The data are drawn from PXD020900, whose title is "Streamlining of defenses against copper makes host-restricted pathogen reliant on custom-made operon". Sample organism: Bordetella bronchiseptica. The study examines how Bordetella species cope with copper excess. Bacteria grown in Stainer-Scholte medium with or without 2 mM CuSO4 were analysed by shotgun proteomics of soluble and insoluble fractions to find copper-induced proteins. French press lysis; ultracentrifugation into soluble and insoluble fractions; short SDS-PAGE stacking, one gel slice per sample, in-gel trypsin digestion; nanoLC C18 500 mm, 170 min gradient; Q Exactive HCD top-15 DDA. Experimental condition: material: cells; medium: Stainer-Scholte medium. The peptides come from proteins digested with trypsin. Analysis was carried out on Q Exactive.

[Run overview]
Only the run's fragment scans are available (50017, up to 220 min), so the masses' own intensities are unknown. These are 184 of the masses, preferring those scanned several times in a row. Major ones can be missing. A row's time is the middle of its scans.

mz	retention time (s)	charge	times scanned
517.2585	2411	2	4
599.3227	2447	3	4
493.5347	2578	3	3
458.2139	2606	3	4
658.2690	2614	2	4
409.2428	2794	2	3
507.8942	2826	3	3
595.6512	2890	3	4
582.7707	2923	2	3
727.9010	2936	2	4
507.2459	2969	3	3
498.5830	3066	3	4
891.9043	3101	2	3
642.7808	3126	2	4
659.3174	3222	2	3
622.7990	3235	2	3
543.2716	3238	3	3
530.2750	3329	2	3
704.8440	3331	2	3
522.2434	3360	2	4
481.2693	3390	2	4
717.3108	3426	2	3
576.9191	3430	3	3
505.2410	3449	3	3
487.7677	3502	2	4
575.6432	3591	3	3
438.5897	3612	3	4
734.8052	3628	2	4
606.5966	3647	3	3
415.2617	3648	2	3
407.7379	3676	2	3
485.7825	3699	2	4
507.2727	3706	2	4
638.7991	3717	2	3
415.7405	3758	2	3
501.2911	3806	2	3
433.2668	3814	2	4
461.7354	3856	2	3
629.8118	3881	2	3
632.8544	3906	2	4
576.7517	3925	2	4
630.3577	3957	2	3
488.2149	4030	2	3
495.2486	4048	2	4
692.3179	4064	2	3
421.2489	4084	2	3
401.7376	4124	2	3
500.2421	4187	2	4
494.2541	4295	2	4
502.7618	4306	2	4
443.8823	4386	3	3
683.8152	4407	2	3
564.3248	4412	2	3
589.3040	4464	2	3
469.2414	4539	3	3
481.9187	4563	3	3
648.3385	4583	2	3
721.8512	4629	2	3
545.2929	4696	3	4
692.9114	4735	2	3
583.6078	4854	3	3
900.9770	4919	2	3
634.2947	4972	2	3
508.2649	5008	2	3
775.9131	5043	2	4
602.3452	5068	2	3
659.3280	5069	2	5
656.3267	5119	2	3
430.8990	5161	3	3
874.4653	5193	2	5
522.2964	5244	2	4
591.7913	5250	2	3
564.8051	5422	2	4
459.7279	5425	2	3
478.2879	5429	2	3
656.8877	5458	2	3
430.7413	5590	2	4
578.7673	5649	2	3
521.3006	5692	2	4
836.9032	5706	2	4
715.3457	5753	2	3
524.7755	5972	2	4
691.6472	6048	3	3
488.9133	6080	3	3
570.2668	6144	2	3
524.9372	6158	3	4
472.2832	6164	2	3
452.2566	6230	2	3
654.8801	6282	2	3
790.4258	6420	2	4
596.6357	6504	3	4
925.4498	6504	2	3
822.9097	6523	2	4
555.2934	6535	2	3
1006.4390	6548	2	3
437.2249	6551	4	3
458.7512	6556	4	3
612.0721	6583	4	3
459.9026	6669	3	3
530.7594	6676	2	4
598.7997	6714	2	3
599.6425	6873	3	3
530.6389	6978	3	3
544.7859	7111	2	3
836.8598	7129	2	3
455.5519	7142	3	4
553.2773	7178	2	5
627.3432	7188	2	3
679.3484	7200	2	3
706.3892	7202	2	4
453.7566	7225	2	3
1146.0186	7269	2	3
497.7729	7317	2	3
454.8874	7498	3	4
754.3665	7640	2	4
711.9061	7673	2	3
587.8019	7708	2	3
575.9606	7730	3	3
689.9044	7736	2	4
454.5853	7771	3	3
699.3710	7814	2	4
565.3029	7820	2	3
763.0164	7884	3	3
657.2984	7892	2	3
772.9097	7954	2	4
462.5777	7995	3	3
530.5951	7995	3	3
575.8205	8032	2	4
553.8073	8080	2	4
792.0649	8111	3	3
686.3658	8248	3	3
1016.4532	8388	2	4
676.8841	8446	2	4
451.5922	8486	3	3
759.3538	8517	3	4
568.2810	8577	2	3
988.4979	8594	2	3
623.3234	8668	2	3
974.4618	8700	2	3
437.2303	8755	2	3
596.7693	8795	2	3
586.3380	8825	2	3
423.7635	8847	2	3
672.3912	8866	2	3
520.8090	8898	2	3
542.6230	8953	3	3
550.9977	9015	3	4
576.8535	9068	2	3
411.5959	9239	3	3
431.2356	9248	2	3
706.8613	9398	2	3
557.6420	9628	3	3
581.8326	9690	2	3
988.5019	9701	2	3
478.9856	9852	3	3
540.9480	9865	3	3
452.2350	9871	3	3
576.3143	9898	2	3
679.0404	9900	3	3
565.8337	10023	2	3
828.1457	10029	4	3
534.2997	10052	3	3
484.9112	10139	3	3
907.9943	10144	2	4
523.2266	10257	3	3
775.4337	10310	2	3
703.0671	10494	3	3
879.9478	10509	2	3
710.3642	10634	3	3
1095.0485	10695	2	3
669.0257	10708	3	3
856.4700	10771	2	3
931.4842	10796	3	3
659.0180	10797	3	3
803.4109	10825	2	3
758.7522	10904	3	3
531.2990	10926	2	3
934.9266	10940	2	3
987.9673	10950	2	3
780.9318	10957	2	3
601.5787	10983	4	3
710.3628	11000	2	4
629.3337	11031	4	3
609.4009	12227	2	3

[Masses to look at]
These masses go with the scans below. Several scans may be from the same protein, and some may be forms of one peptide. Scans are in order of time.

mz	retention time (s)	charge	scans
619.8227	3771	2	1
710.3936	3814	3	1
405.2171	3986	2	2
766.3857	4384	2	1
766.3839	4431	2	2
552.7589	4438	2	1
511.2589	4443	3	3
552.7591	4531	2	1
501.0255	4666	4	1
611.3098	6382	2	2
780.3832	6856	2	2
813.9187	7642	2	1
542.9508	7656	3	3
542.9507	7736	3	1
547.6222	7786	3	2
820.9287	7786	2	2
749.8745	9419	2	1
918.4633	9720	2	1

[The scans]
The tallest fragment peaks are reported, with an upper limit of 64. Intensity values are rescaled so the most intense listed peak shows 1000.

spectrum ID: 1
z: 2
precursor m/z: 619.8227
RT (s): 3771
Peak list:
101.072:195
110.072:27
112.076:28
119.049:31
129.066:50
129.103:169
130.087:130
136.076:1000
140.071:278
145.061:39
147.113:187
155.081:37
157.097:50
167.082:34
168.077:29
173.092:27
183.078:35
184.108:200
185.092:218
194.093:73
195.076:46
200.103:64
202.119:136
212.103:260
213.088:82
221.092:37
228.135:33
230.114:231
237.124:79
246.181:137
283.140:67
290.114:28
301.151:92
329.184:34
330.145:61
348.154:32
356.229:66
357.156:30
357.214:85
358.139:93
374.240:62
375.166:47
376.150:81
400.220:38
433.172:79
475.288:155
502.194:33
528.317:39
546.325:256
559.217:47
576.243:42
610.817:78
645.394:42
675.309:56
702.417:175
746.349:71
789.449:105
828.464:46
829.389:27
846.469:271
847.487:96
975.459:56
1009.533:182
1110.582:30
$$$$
Annotated peaks:
101.072: a1+
129.103: y1-H2O+
130.087: y1-NH3+
136.076: imm(Y)
145.061: internal GS
147.113: y1+
155.081: internal AT-H2O
157.097: internal GV
173.092: internal AT
202.119: a2+
212.103: b2-H2O+
213.088: b2-NH3+
221.092: internal YG
228.135: internal QV
230.114: b2+
246.181: y2+
283.140: internal ATQ-H2O
301.151: internal ATQ
329.184: internal TQV
356.229: y3-H2O+
357.214: y3-NH3+
374.240: y3+
375.166: b3-H2O+
376.150: b3-NH3+
400.220: internal VATQ
433.172: b4-NH3+
475.288: y4+
528.317: y5-H2O+
546.325: y5+
576.243: b6-H2O+
610.817: precursor-H2O++
645.394: y6+
675.309: b7-H2O+
702.417: y7+
746.349: b8-H2O+
789.449: y8+
828.464: y9-H2O+
846.469: y9+
975.459: b10-H2O+
1009.533: y10+
1110.582: y11+
First choice: QTYGSGVATQVK, very high, 99%
From: Leucine-specific-binding protein LivK (L490_2724, A0ABR4RJF3)

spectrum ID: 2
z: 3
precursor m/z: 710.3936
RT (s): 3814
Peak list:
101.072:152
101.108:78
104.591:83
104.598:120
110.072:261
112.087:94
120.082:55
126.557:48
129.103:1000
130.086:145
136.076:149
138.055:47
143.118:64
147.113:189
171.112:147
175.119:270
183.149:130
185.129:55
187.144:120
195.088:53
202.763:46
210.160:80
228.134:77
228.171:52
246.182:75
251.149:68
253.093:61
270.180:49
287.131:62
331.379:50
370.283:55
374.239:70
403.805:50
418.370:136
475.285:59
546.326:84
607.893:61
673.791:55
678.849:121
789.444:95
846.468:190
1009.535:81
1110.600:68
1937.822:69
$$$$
Against scan 1, this peptide measures about 890.53 Da heavier. The peaks in common include scan 1's y2+, y3+, y4+, y5+, y8+, y9+, y10+ and y11+.
Annotated peaks:
101.072: imm(Q)
101.108: a1+
110.072: imm(H)
129.103: y1-H2O+
130.086: y1-NH3+
136.076: imm(Y)
147.113: y1+
210.160: b2-H2O+
228.134: internal GVA
228.171: b2+
246.182: y2+
270.180: internal VAV
374.239: y3+
475.285: y4+
546.326: y5+
789.444: y8+
846.468: y9+
1009.535: y10+
1110.600: y11+
First choice: KVAVLHDKQTYGSGVATQVK, very high, 99%
From: Leucine-specific-binding protein LivK (L490_2724, A0ABR4RJF3)

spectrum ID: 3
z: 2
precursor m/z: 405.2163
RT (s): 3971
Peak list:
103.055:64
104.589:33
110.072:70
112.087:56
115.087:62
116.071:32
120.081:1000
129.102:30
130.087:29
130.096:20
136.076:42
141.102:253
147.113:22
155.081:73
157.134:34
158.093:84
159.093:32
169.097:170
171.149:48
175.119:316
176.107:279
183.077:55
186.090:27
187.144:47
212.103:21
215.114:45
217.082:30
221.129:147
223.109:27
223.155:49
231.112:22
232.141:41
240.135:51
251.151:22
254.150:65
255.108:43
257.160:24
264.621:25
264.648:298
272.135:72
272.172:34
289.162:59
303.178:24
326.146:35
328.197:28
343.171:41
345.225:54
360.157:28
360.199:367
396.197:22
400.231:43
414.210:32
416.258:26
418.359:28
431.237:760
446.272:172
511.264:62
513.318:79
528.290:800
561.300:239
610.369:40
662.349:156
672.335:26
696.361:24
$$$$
Annotated peaks:
112.087: imm(R-NH3)
141.102: internal PA-CO
155.081: a2+
158.093: y1-NH3+
169.097: internal PA
175.119: y1+
183.077: b2+
240.135: internal PAA
254.150: a3+
264.648: y5++
272.135: y2-NH3+
289.162: y2+
343.171: y3-NH3+
360.199: y3+
414.210: y4-NH3+
431.237: y4+
511.264: y5-NH3+
528.290: y5+
First choice: (pyro)-QAVPAANR, very high, 99%
From: Leucine-specific-binding protein LivK (L490_2724, A0ABR4RJF3)

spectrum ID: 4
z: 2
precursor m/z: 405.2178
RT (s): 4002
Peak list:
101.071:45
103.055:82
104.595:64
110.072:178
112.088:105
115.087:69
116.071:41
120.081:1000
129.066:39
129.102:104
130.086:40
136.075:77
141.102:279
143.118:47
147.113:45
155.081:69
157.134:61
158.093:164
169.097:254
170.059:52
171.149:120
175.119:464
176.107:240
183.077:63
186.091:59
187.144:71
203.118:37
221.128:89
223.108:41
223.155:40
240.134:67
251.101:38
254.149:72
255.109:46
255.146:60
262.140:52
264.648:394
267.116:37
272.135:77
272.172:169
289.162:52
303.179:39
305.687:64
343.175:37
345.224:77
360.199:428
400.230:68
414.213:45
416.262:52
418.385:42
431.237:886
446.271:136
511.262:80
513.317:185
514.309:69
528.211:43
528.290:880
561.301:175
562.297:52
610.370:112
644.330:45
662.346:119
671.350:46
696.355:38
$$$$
Same precursor as scan 3. Recurring here: scan 3's b2+, y1+, y2+, y3+, y4+, y5+ and y5++.
Annotated peaks:
101.071: imm(Q)
112.088: imm(R-NH3)
141.102: internal PA-CO
155.081: a2+
158.093: y1-NH3+
169.097: internal PA
175.119: y1+
183.077: b2+
240.134: internal PAA
254.149: a3+
264.648: y5++
272.135: y2-NH3+
289.162: y2+
343.175: y3-NH3+
360.199: y3+
414.213: y4-NH3+
431.237: y4+
511.262: y5-NH3+
528.290: y5+
First choice: (pyro)-QAVPAANR, very high, 99%
From: Leucine-specific-binding protein LivK (L490_2724, A0ABR4RJF3)

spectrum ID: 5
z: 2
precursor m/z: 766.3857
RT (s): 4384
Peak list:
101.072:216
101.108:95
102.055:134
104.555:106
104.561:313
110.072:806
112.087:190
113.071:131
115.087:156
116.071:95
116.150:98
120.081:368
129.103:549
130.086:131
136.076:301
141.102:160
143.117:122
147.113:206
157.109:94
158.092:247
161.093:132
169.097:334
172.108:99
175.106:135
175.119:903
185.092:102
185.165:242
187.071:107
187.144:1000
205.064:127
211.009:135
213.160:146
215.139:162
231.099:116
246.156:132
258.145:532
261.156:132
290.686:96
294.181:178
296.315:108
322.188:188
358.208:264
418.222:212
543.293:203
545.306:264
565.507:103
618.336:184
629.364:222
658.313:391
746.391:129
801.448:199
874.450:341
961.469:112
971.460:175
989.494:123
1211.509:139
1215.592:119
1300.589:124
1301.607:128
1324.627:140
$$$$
Annotated peaks:
101.072: imm(Q)
112.087: imm(R-NH3)
120.081: imm(F)
157.109: y1-H2O+
158.092: y1-NH3+
175.119: y1+
187.144: a2+
215.139: b2+
246.156: y2+
543.293: b5+
618.336: y6+
658.313: b6+
746.391: y7+
874.450: y8+
971.460: b9+
989.494: y9+
1215.592: b11+
1300.589: y12-NH3+
First choice: TIGRDDQQGPFAAR, very high, 99%
From: Leucine-specific-binding protein LivK (L490_2724, A0ABR4RJF3)

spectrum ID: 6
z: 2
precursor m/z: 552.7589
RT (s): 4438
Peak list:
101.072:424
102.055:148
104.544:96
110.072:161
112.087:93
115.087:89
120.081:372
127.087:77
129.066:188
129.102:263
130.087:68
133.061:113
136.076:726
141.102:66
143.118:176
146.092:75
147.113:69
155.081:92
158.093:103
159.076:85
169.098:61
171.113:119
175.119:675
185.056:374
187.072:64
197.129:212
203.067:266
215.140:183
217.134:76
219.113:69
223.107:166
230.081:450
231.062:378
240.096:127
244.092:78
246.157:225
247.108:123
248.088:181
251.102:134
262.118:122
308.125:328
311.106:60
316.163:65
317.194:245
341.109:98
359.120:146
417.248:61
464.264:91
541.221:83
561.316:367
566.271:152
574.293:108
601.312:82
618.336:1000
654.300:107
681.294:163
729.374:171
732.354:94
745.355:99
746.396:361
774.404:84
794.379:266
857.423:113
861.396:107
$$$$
Compared with scan 5, this peptide measures about 427.25 Da lighter. Shared peaks include scan 5's y1+, y2+, y6+ and y7+. Moved by the same mass: scan 5's b6+ to 231.062 (b2+ here).
Annotated peaks:
101.072: imm(Q)
112.087: imm(R-NH3)
120.081: imm(F)
158.093: y1-NH3+
175.119: y1+
203.067: a2+
231.062: b2+
246.157: y2+
317.194: y3+
341.109: b3-H2O+
359.120: b3+
464.264: y4+
561.316: y5+
601.312: y6-NH3+
618.336: y6+
729.374: y7-NH3+
746.396: y7+
857.423: y8-NH3+
First choice: DDQQGPFAAR, very high, 99%
From: Leucine-specific-binding protein LivK (L490_2724, A0ABR4RJF3)

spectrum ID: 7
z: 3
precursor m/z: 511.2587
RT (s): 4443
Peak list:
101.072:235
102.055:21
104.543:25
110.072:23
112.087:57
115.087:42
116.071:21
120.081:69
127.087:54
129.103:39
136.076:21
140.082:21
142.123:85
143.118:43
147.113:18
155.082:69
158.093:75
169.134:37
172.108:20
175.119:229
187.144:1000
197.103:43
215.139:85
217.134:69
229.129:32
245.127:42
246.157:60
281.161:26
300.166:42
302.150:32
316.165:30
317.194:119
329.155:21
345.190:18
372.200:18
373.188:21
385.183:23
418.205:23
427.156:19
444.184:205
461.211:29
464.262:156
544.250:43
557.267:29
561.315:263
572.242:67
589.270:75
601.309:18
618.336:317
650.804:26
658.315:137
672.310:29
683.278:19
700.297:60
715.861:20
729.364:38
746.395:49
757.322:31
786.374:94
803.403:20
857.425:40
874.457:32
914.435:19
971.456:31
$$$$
The same neutral mass as scan 5, at another charge. The peaks in common include that scan's b2+, b6+, b9+, y1+, y2+, y6+, y7+ and y8+.
Annotated peaks:
101.072: imm(Q)
112.087: imm(R-NH3)
120.081: imm(F)
127.087: internal GP-CO
155.082: internal GP
158.093: y1-NH3+
175.119: y1+
187.144: a2+
215.139: b2+
217.134: internal PF-CO
229.129: y2-NH3+
245.127: internal PF
246.157: y2+
281.161: y5++
300.166: y3-NH3+
302.150: internal GPF
316.165: internal PFA
317.194: y3+
329.155: internal GRD
373.188: internal GPFA
444.184: internal GRDD
464.262: y4+
544.250: y10-NH3++
561.315: y5+
601.309: y6-NH3+
618.336: y6+
650.804: y12-NH3++
658.315: b6+
715.861: y13++
729.364: y7-NH3+
746.395: y7+
786.374: b7+
857.425: y8-NH3+
874.457: y8+
914.435: b8+
971.456: b9+
First choice: TIGRDDQQGPFAAR, very high, 99%
From: Leucine-specific-binding protein LivK (L490_2724, A0ABR4RJF3)

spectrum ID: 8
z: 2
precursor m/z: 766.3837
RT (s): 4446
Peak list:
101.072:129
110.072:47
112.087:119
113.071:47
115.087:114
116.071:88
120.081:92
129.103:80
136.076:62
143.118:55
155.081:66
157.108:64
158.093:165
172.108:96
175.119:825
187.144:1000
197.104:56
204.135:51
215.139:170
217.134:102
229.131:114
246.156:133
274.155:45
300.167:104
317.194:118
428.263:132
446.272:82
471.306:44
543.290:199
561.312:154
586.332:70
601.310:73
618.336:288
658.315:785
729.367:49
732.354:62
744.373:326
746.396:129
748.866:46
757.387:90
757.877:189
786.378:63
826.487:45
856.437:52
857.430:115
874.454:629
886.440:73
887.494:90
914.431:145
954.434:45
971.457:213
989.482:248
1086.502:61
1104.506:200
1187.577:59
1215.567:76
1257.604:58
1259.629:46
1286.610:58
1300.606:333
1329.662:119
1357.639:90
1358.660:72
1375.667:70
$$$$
The same neutral mass as scan 7, in a different charge state and at about the same time. Recurring here: scan 7's b9+, y1+, y2+, y3+, y5+, y6+, y7+ and y8+.
Annotated peaks:
101.072: imm(Q)
112.087: imm(R-NH3)
120.081: imm(F)
155.081: internal GP
157.108: y1-H2O+
158.093: y1-NH3+
175.119: y1+
187.144: a2+
215.139: b2+
229.131: y2-NH3+
246.156: y2+
300.167: y3-NH3+
317.194: y3+
428.263: b4+
543.290: b5+
561.312: y5+
601.310: y6-NH3+
618.336: y6+
658.315: b6+
729.367: y7-NH3+
746.396: y7+
757.387: precursor-H2O++
757.877: precursor-NH3++
786.378: b7+
857.430: y8-NH3+
874.454: y8+
886.440: a8+
914.431: b8+
954.434: b9-NH3+
971.457: b9+
989.482: y9+
1086.502: y10-H2O+
1104.506: y10+
1187.577: a11+
1215.567: b11+
1286.610: b12+
1300.606: y12-NH3+
1329.662: a13+
1357.639: b13+
First choice: TIGRDDQQGPFAAR, very high, 99%
From: Leucine-specific-binding protein LivK (L490_2724, A0ABR4RJF3)

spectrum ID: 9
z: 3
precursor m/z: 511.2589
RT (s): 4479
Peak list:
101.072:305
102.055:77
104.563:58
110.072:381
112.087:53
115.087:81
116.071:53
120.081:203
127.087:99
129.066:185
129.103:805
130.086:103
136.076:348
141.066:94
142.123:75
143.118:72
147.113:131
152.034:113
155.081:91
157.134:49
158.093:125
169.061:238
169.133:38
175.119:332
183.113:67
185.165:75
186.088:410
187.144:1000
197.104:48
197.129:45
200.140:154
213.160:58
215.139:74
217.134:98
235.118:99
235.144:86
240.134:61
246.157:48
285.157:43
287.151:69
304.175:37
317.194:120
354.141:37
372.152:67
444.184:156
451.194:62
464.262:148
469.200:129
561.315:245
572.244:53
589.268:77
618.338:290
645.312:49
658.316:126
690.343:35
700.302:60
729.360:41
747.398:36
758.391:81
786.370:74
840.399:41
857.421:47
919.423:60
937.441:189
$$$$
Same precursor as scan 7. Shared peaks include scan 7's b6+, b7+, y1+, y2+, y3+, y4+, y5+ and y6+.
Annotated peaks:
101.072: imm(Q)
112.087: imm(R-NH3)
120.081: imm(F)
158.093: y1-NH3+
175.119: y1+
187.144: a2+
197.129: b2-H2O+
215.139: b2+
246.157: y2+
317.194: y3+
372.152: internal DQQ
444.184: internal GRDD
464.262: y4+
561.315: y5+
618.338: y6+
658.316: b6+
786.370: b7+
857.421: y8-NH3+
First choice: TIGRDDQQGPFAAR, very high, 99%
From: Leucine-specific-binding protein LivK (L490_2724, A0ABR4RJF3)

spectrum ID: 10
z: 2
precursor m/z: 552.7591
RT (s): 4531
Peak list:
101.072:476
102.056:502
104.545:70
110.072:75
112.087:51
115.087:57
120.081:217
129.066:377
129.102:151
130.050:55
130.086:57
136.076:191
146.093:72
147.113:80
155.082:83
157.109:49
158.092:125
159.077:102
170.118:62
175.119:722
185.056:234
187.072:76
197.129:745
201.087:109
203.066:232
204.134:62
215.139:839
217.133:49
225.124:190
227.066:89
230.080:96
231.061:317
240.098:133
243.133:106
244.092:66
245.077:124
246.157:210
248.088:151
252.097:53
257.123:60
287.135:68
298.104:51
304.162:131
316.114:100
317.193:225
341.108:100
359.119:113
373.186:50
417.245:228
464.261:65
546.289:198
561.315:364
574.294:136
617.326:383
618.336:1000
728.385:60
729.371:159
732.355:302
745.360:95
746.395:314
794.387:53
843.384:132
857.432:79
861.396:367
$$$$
The same precursor as scan 6, but 2 min later. The peaks in common include that scan's b3+, y1+, y2+, y3+, y4+, y5+, y6+ and y7+.
Annotated peaks:
101.072: imm(Q)
112.087: imm(R-NH3)
120.081: imm(F)
157.109: y1-H2O+
158.092: y1-NH3+
175.119: y1+
203.066: a2+
231.061: b2+
246.157: y2+
317.193: y3+
341.108: b3-H2O+
359.119: b3+
373.186: internal GPFA
464.261: y4+
561.315: y5+
618.336: y6+
729.371: y7-NH3+
746.395: y7+
857.432: y8-NH3+
First choice: DDQQGPFAAR, very high, 99%
From: Leucine-specific-binding protein LivK (L490_2724, A0ABR4RJF3)
Probably mixed in: EIEDAEIER/2 at m/z 552.26, with b2+ 243.133, y2+ 304.162, y3+ 417.245, y4+ 546.289, y5+ 617.326, y6+ 732.355, y7+ 861.396

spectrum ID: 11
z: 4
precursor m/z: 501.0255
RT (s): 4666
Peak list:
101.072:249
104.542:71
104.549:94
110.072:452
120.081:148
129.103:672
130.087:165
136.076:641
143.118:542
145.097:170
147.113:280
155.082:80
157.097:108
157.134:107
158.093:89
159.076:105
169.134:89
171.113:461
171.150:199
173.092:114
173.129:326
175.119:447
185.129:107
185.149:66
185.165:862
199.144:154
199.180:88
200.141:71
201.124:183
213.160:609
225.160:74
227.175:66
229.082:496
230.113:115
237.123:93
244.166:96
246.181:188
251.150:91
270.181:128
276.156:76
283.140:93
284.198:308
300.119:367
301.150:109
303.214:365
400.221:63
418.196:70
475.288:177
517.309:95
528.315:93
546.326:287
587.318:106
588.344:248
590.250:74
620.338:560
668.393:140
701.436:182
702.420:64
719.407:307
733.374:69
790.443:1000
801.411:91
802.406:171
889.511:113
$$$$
Compared with scan 2, this peptide measures about 128.09 Da lighter. Shared peaks include that scan's y1+, y2+, y4+ and y5+.
Annotated peaks:
101.072: imm(Q)
110.072: imm(H)
129.103: y1-H2O+
130.087: y1-NH3+
136.076: imm(Y)
143.118: a2+
147.113: y1+
171.113: b2+
246.181: y2+
270.181: b3+
283.140: internal ATQ-H2O
284.198: internal AVL
301.150: internal ATQ
400.221: internal VATQ
475.288: y4+
528.315: y5-H2O+
546.326: y5+
702.420: y7+
First choice: VAVLHDKQTYGSGVATQVK, high, 90%
From: Leucine-specific-binding protein LivK (L490_2724, A0ABR4RJF3)

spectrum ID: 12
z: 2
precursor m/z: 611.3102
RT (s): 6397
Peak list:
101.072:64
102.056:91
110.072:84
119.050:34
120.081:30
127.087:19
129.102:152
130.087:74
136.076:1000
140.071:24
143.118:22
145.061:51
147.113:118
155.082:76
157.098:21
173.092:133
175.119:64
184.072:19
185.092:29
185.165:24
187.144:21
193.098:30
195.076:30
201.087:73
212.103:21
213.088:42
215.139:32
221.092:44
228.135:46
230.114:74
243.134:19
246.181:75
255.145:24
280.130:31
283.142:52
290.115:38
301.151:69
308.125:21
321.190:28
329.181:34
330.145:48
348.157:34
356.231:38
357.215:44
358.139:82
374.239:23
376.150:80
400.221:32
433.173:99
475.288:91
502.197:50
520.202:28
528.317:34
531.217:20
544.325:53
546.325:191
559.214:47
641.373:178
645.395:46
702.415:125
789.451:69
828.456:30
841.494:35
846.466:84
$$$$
Against scan 1, the neutral mass is about 17.03 Da lighter. Recurring here: scan 1's y2+, y3+, y4+, y5+, y6+, y7+, y8+ and y9+. Moved by the same mass: that scan's b2+ to 213.088.
Annotated peaks:
101.072: imm(Q)
129.102: y1-H2O+
130.087: y1-NH3+
136.076: imm(Y)
145.061: internal GS
147.113: y1+
155.082: internal AT-H2O
157.098: internal GV
173.092: internal AT
185.092: a2+
193.098: internal YG-CO
195.076: b2-H2O+
212.103: internal TQ-H2O
213.088: b2+
221.092: internal YG
228.135: internal QV
230.114: internal TQ
246.181: y2+
283.142: internal ATQ-H2O
290.115: internal YGS-H2O
301.151: internal ATQ
308.125: internal YGS
329.181: internal TQV
348.157: a3+
356.231: y3-H2O+
357.215: y3-NH3+
358.139: b3-H2O+
374.239: y3+
376.150: b3+
400.221: internal VATQ
433.173: b4+
475.288: y4+
502.197: b5-H2O+
520.202: b5+
528.317: y5-H2O+
546.325: y5+
559.214: b6-H2O+
645.395: y6+
702.415: y7+
789.451: y8+
828.456: y9-H2O+
846.466: y9+
First choice: (pyro)-QTYGSGVATQVK, very high, 99%
From: Leucine-specific-binding protein LivK (L490_2724, A0ABR4RJF3)

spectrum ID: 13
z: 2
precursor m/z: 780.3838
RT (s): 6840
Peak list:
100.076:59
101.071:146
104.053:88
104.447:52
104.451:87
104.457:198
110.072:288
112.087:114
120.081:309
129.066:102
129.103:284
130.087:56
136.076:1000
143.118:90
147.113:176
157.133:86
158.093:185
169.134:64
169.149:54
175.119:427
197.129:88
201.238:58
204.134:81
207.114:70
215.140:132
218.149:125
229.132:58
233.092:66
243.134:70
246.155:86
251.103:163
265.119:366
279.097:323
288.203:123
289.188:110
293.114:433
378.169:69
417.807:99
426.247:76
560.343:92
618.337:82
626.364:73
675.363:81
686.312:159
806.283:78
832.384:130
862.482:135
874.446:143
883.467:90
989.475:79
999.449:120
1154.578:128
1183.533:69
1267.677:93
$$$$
Relative to scan 5, this peptide measures about 28.00 Da heavier. The peaks in common include that scan's y1+, y2+, y6+, y8+ and y9+. Shifted by that mass: that scan's b2+ to 243.134, b6+ to 686.312, b9+ to 999.449.
Annotated peaks:
101.071: imm(Q)
112.087: imm(R-NH3)
120.081: imm(F)
158.093: y1-NH3+
175.119: y1+
215.140: a2+
229.132: y2-NH3+
243.134: b2+
246.155: y2+
618.337: y6+
686.312: b6+
874.446: y8+
989.475: y9+
999.449: b9+
First choice: (fo)-TIGRDDQQGPFAAR, moderate, 65%; else other, very low, 35%
From: Leucine-specific-binding protein LivK (L490_2724, A0ABR4RJF3), if the peptide is right

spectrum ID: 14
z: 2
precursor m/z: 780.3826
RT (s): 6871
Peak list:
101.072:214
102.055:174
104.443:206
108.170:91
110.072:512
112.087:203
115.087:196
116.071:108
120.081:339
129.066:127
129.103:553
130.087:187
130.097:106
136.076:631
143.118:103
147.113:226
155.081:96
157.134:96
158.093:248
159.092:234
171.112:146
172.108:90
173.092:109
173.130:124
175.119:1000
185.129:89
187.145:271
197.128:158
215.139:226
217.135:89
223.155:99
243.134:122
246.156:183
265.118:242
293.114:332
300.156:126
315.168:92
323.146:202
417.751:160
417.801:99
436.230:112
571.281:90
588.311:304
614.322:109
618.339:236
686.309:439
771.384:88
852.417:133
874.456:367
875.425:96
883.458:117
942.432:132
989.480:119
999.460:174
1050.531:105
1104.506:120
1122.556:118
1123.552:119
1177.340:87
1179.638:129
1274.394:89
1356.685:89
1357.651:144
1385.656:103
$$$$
Against scan 5, the neutral mass is about 27.99 Da heavier. Recurring here: that scan's y1+, y2+, y6+, y8+ and y9+. Shifted by that mass: that scan's b2+ to 243.134, b5+ to 571.281, b6+ to 686.309, b9+ to 999.460.
Annotated peaks:
101.072: imm(Q)
102.055: a1+
112.087: imm(R-NH3)
120.081: imm(F)
158.093: y1-NH3+
175.119: y1+
215.139: a2+
243.134: b2+
246.156: y2+
300.156: b3+
571.281: b5+
618.339: y6+
686.309: b6+
771.384: precursor-H2O++
874.456: y8+
942.432: b8+
989.480: y9+
999.460: b9+
1104.506: y10+
1357.651: a13+
1385.656: b13+
First choice: (fo)-TIGRDDQQGPFAAR, low, 60%; else other, low, 40%
From: Leucine-specific-binding protein LivK (L490_2724, A0ABR4RJF3), if the peptide is right

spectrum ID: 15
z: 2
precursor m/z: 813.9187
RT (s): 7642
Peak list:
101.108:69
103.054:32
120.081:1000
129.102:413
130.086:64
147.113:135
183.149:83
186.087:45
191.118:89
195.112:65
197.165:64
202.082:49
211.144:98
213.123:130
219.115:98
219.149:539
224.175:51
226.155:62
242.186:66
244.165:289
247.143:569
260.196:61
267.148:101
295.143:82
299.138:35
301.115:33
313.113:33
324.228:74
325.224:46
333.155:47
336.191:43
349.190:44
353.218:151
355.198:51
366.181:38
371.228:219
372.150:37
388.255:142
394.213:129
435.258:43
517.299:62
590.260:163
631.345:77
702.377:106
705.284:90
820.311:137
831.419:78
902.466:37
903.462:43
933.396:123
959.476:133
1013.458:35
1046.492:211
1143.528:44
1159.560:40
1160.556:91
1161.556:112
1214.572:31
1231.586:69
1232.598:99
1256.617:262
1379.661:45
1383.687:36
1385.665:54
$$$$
Annotated peaks:
101.108: a1+
129.102: y1-H2O+
130.086: y1-NH3+
147.113: y1+
224.175: b2-H2O+
226.155: y2-H2O+
242.186: b2+
244.165: y2+
324.228: internal PIL
353.218: b3-H2O+
355.198: y3-H2O+
371.228: b3+
590.260: y5+
705.284: y6+
820.311: y7+
933.396: y8+
1159.560: y10+
1256.617: y11+
1383.687: b12+
1385.665: y12+
First choice: KLEPILIDDGC(cam)EPK, high, 90%
From: Leucine-specific-binding protein LivK (L490_2724, A0ABR4RJF3)
Probably mixed in: VFFANSGAEANEGAIK/2 at m/z 812.90, with b2+ 247.143, y2+ 260.196, y4+ 388.255, b3+ 394.213, y5+ 517.299, y7+ 702.377, y8+ 831.419, y10+ 959.476, y12+ 1160.556, y13+ 1231.586

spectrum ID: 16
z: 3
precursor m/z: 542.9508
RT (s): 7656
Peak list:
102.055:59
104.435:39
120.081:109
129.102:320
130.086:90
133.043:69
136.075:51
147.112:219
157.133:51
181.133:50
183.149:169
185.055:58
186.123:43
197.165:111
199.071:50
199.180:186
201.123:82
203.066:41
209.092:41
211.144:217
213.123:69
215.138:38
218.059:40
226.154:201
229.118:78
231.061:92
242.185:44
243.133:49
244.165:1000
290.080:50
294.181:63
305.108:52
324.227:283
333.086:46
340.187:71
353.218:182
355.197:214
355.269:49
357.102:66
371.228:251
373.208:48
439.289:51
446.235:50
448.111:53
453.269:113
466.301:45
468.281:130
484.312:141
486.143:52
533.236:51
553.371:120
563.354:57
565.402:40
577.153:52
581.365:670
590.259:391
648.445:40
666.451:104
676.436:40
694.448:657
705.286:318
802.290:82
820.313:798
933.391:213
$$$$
Same neutral mass as scan 15, at another charge and at about the same time. Shared peaks include that scan's b2+, b3+, y1+, y2+, y5+, y6+, y7+ and y8+.
Annotated peaks:
102.055: imm(E)
129.102: y1-H2O+
130.086: y1-NH3+
133.043: imm(C(cam))
147.112: y1+
183.149: internal PI-CO
201.123: internal ID-CO
203.066: internal DD-CO
211.144: internal PI
215.138: internal LE-CO
218.059: internal GC(cam)
226.154: y2-H2O+
229.118: internal ID
231.061: internal DD
242.185: b2+
243.133: internal LE
244.165: y2+
290.080: internal C(cam)E
324.227: internal PIL
333.086: internal DGC(cam)
340.187: internal LEP
353.218: b3-H2O+
355.197: y3-H2O+
371.228: b3+
373.208: y3+
448.111: internal DDGC(cam)
453.269: b8-NH3++
468.281: b4+
533.236: y4+
553.371: a5+
563.354: b5-H2O+
581.365: b5+
590.259: y5+
666.451: a6+
676.436: b6-H2O+
694.448: b6+
705.286: y6+
820.313: y7+
933.391: y8+
First choice: KLEPILIDDGC(cam)EPK, very high, 99%
From: Leucine-specific-binding protein LivK (L490_2724, A0ABR4RJF3)

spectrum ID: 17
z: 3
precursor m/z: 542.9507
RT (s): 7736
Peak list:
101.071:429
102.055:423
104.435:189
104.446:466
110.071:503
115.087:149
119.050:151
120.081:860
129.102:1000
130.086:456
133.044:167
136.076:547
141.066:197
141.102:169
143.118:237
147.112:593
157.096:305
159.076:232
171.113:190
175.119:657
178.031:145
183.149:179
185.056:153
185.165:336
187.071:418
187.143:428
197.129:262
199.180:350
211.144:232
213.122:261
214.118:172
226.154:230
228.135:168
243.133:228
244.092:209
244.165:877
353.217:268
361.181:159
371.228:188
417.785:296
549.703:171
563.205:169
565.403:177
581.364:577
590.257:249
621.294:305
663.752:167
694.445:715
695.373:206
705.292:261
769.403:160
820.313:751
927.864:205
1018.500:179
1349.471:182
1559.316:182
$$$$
The same precursor as scan 16. The peaks in common include that scan's b3+, b5+, b6+, y1+, y2+, y5+, y6+ and y7+.
Annotated peaks:
102.055: imm(E)
129.102: y1-H2O+
130.086: y1-NH3+
133.044: imm(C(cam))
147.112: y1+
226.154: y2-H2O+
244.165: y2+
353.217: b3-H2O+
371.228: b3+
581.364: b5+
590.257: y5+
694.445: b6+
705.292: y6+
820.313: y7+
First choice: KLEPILIDDGC(cam)EPK, very high, 99%
From: Leucine-specific-binding protein LivK (L490_2724, A0ABR4RJF3)

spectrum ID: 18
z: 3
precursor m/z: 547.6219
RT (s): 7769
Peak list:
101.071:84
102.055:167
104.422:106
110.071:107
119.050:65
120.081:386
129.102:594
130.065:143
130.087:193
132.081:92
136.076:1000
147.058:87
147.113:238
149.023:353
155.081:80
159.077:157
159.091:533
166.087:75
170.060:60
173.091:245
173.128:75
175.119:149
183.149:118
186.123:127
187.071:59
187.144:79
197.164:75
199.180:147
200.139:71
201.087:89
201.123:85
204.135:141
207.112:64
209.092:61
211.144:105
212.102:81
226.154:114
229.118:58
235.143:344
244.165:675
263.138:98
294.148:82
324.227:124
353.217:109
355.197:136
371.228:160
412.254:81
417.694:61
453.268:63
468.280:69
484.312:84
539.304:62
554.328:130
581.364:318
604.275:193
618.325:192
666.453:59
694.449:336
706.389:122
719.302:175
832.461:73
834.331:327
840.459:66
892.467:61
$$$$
Relative to scan 16, this peptide measures about 14.01 Da heavier. Recurring here: scan 16's b3+, b4+, b5+, b6+, y1+ and y2+. Moved by the same mass: scan 16's y5+ to 604.275, y6+ to 719.302, y7+ to 834.331.
Annotated peaks:
102.055: imm(E)
129.102: y1-H2O+
130.087: y1-NH3+
147.113: y1+
226.154: y2-H2O+
244.165: y2+
324.227: internal PIL
353.217: b3-H2O+
371.228: b3+
453.268: b8-NH3++
468.280: b4+
581.364: b5+
604.275: y5+
666.453: a6+
694.449: b6+
719.302: y6+
834.331: y7+
First choice: KLEPILIDDGC(cam)E(me)PK, moderate, 70%; else KLEPILIDD(me)GC(cam)EPK, very low, 5%; else other, very low, 25%
Localization is not certain.
From: Leucine-specific-binding protein LivK (L490_2724, A0ABR4RJF3), if the peptide is right

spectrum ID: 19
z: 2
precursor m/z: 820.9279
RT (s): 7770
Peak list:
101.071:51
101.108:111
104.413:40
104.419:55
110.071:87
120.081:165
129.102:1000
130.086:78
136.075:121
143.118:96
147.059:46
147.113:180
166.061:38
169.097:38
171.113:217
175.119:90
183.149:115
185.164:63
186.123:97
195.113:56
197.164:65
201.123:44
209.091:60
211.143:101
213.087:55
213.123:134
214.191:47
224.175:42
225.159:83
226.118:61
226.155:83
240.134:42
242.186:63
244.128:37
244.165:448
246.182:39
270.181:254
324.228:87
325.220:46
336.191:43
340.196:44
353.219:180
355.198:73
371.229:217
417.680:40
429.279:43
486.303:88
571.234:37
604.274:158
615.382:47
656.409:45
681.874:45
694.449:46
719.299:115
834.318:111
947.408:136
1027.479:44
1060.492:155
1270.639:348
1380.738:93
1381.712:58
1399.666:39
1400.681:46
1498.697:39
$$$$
Compared with scan 16, the neutral mass is about 14.01 Da heavier. Recurring here: scan 16's b2+, b3+, b6+, y1+ and y2+. Shifted by that mass: scan 16's y5+ to 604.274, y6+ to 719.299, y7+ to 834.318, y8+ to 947.408.
Annotated peaks:
101.108: a1+
129.102: y1-H2O+
130.086: y1-NH3+
147.113: y1+
214.191: a2+
224.175: b2-H2O+
225.159: b2-NH3+
226.155: y2-H2O+
242.186: b2+
244.165: y2+
324.228: internal PIL
353.219: b3-H2O+
371.229: b3+
604.274: y5+
694.449: b6+
719.299: y6+
834.318: y7+
947.408: y8+
1060.492: y9+
1270.639: y11+
1399.666: y12+
1400.681: y12+ M+1
First choice: KLEPILIDDGC(cam)E(me)PK, moderate, 70%; else other, very low, 30%
From: Leucine-specific-binding protein LivK (L490_2724, A0ABR4RJF3), if the peptide is right

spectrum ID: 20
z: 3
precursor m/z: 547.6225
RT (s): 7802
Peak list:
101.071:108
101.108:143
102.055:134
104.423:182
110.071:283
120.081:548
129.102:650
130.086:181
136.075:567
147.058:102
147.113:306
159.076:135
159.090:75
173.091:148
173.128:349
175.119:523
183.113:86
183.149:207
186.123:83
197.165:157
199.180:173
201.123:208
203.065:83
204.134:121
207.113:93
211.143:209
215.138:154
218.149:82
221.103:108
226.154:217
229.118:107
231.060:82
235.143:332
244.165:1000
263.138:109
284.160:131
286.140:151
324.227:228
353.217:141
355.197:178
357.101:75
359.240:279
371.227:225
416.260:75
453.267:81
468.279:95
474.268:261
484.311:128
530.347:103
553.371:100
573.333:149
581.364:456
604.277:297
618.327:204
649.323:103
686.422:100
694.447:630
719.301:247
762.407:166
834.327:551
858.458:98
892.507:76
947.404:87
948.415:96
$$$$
Against scan 16, this peptide measures about 14.02 Da heavier. Recurring here: scan 16's b3+, b4+, b5+, b6+, y1+ and y2+. Shifted by that mass: scan 16's y5+ to 604.277, y6+ to 719.301, y7+ to 834.327, y8+ to 947.404.
Annotated peaks:
101.108: a1+
102.055: imm(E)
129.102: y1-H2O+
130.086: y1-NH3+
147.113: y1+
226.154: y2-H2O+
244.165: y2+
324.227: internal PIL
353.217: b3-H2O+
371.227: b3+
453.267: b8-NH3++
468.279: b4+
553.371: a5+
581.364: b5+
604.277: y5+
694.447: b6+
719.301: y6+
834.327: y7+
947.404: y8+
948.415: y8+ M+1
First choice: KLEPILIDDGC(cam)E(me)PK, moderate, 70%; else KLEPILIDD(me)GC(cam)EPK, very low, 10%; else other, very low, 20%
Localization is not certain.
From: Leucine-specific-binding protein LivK (L490_2724, A0ABR4RJF3), if the peptide is right

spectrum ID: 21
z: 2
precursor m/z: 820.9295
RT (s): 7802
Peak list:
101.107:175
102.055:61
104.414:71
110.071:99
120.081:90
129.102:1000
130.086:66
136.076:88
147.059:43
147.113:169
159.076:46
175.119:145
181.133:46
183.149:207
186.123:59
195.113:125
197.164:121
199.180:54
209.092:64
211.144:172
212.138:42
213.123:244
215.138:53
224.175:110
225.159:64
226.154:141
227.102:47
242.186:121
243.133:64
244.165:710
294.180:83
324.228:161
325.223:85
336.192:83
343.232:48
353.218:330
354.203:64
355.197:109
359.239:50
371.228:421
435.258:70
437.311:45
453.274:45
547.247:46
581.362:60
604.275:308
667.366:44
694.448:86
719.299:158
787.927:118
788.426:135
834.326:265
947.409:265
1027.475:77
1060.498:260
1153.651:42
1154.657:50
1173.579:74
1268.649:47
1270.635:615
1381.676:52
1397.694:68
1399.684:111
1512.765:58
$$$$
Compared with scan 16, this peptide measures about 14.01 Da heavier. The peaks in common include that scan's b2+, b3+, b5+, b6+, y1+ and y2+. Moved by the same mass: that scan's y4+ to 547.247, y5+ to 604.275, y6+ to 719.299, y7+ to 834.326, y8+ to 947.409.
Annotated peaks:
101.107: a1+
102.055: imm(E)
129.102: y1-H2O+
130.086: y1-NH3+
147.113: y1+
183.149: internal PI-CO
209.092: internal EP-H2O
211.144: internal PI
215.138: internal LE-CO
224.175: b2-H2O+
225.159: b2-NH3+
226.154: y2-H2O+
227.102: internal EP
242.186: b2+
243.133: internal LE
244.165: y2+
324.228: internal PIL
343.232: a3+
353.218: b3-H2O+
354.203: b3-NH3+
355.197: y3-H2O+
371.228: b3+
437.311: internal PILI
453.274: b8-NH3++
547.247: y4+
581.362: b5+
604.275: y5+
667.366: internal PILIDD
694.448: b6+
719.299: y6+
834.326: y7+
947.409: y8+
1060.498: y9+
1173.579: y10+
1268.649: b11+
1270.635: y11+
1381.676: y12-H2O+
1397.694: b12+
1399.684: y12+
1512.765: y13+
First choice: KLEPILIDDGC(pam)EPK, high, 90%
From: Leucine-specific-binding protein LivK (L490_2724, A0ABR4RJF3)

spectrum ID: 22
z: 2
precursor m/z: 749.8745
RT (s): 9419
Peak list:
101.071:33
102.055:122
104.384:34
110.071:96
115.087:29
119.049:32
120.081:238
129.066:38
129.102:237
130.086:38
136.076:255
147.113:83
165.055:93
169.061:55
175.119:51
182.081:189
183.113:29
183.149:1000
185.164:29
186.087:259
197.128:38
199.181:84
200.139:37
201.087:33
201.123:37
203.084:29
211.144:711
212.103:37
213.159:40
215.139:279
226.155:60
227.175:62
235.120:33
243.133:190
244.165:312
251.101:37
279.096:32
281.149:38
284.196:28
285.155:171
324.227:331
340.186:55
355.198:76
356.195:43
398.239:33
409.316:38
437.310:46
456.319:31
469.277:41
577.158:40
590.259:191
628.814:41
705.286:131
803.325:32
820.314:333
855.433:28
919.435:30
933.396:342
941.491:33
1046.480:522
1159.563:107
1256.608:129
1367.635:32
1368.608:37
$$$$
Compared with scan 15, this peptide measures about 128.09 Da lighter. Shared peaks include scan 15's y1+, y2+, y5+, y6+, y7+, y8+, y10+ and y11+. Shifted by that mass: that scan's b3+ to 243.133 (b2+ here).
Annotated peaks:
102.055: imm(E)
129.102: y1-H2O+
130.086: y1-NH3+
147.113: y1+
215.139: a2+
226.155: y2-H2O+
243.133: b2+
244.165: y2+
324.227: internal PIL
340.186: b3+
355.198: y3-H2O+
437.310: internal PILI
590.259: y5+
628.814: y11++
705.286: y6+
820.314: y7+
933.396: y8+
1046.480: y9+
1159.563: y10+
1256.608: y11+
First choice: LEPILIDDGC(cam)EPK, very high, 99%
From: Leucine-specific-binding protein LivK (L490_2724, A0ABR4RJF3)

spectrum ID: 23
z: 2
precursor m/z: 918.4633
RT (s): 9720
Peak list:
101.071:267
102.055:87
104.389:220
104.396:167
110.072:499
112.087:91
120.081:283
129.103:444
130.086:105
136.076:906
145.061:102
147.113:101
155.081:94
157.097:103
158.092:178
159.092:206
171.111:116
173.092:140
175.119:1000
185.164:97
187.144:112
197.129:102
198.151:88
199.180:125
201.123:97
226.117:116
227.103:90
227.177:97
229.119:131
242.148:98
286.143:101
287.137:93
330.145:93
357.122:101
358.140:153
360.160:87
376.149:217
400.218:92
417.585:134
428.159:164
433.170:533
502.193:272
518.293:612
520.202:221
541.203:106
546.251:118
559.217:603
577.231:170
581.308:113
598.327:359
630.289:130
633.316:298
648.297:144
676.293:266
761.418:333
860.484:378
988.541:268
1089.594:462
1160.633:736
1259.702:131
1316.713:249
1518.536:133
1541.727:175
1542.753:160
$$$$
Against scan 12, this peptide measures about 614.31 Da heavier. Recurring here: that scan's b3+, b4+ and b5+. Shifted by that mass: that scan's y1+ to 761.418 (y6+ here), y2+ to 860.484 (y7+ here), y3+ to 988.541 (y8+ here), y4+ to 1089.594 (y9+ here), y5+ to 1160.633 (y10+ here).
Annotated peaks:
101.071: imm(Q)
102.055: imm(E)
112.087: imm(R-NH3)
129.103: internal GV-CO
136.076: imm(Y)
145.061: internal GS
155.081: internal AT-H2O
157.097: internal GV
158.092: y1-NH3+
171.111: internal VA
173.092: internal AT
175.119: y1+
287.137: y2-NH3+
358.140: b3-H2O+
376.149: b3+
400.218: y3-NH3+
433.170: b4+
502.193: b5-H2O+
518.293: y4+
520.202: b5+
559.217: b6-H2O+
577.231: b6+
633.316: y5+
648.297: a7+
676.293: b7+
761.418: y6+
860.484: y7+
988.541: y8+
1089.594: y9+
1160.633: y10+
1259.702: y11+
1316.713: y12+
First choice: (pyro)-QTYGSGVATQVKDTLER, very high, 99%
From: Leucine-specific-binding protein LivK (L490_2724, A0ABR4RJF3)

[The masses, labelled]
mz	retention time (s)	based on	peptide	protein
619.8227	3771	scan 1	QTYGSGVATQVK	Leucine-specific-binding protein LivK (A0ABR4RJF3)
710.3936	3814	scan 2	KVAVLHDKQTYGSGVATQVK	Leucine-specific-binding protein LivK (A0ABR4RJF3)
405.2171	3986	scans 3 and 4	(pyro)-QAVPAANR	Leucine-specific-binding protein LivK (A0ABR4RJF3)
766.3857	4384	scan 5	TIGRDDQQGPFAAR	Leucine-specific-binding protein LivK (A0ABR4RJF3)
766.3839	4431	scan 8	TIGRDDQQGPFAAR	Leucine-specific-binding protein LivK (A0ABR4RJF3)
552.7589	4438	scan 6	DDQQGPFAAR	Leucine-specific-binding protein LivK (A0ABR4RJF3)
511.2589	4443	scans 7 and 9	TIGRDDQQGPFAAR	Leucine-specific-binding protein LivK (A0ABR4RJF3)
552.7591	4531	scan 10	DDQQGPFAAR	Leucine-specific-binding protein LivK (A0ABR4RJF3)
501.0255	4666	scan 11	VAVLHDKQTYGSGVATQVK	Leucine-specific-binding protein LivK (A0ABR4RJF3)
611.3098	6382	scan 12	(pyro)-QTYGSGVATQVK	Leucine-specific-binding protein LivK (A0ABR4RJF3)
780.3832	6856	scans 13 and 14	(fo)-TIGRDDQQGPFAAR (uncertain)	Leucine-specific-binding protein LivK (A0ABR4RJF3), if the peptide is right
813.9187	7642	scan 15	KLEPILIDDGC(cam)EPK	Leucine-specific-binding protein LivK (A0ABR4RJF3)
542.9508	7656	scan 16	KLEPILIDDGC(cam)EPK	Leucine-specific-binding protein LivK (A0ABR4RJF3)
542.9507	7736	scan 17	KLEPILIDDGC(cam)EPK	Leucine-specific-binding protein LivK (A0ABR4RJF3)
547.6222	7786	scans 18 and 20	KLEPILIDDGC(cam)E(me)PK (uncertain)	Leucine-specific-binding protein LivK (A0ABR4RJF3), if the peptide is right
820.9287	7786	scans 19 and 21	KLEPILIDDGC(pam)EPK	Leucine-specific-binding protein LivK (A0ABR4RJF3)
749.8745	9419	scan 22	LEPILIDDGC(cam)EPK	Leucine-specific-binding protein LivK (A0ABR4RJF3)
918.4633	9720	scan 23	(pyro)-QTYGSGVATQVKDTLER	Leucine-specific-binding protein LivK (A0ABR4RJF3)

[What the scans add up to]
- Scans 1, 2, 3, 4, 5, 6, 7, 8, 9, 10, 11, 12, 15, 16, 17, 21, 22 and 23: 9 peptides of Leucine-specific-binding protein LivK (L490_2724, A0ABR4RJF3). These scans cover residues 69-90, 144-157 and 167-191 of its 371 residues. Scans 13, 14, 18, 19 and 20 may belong here too.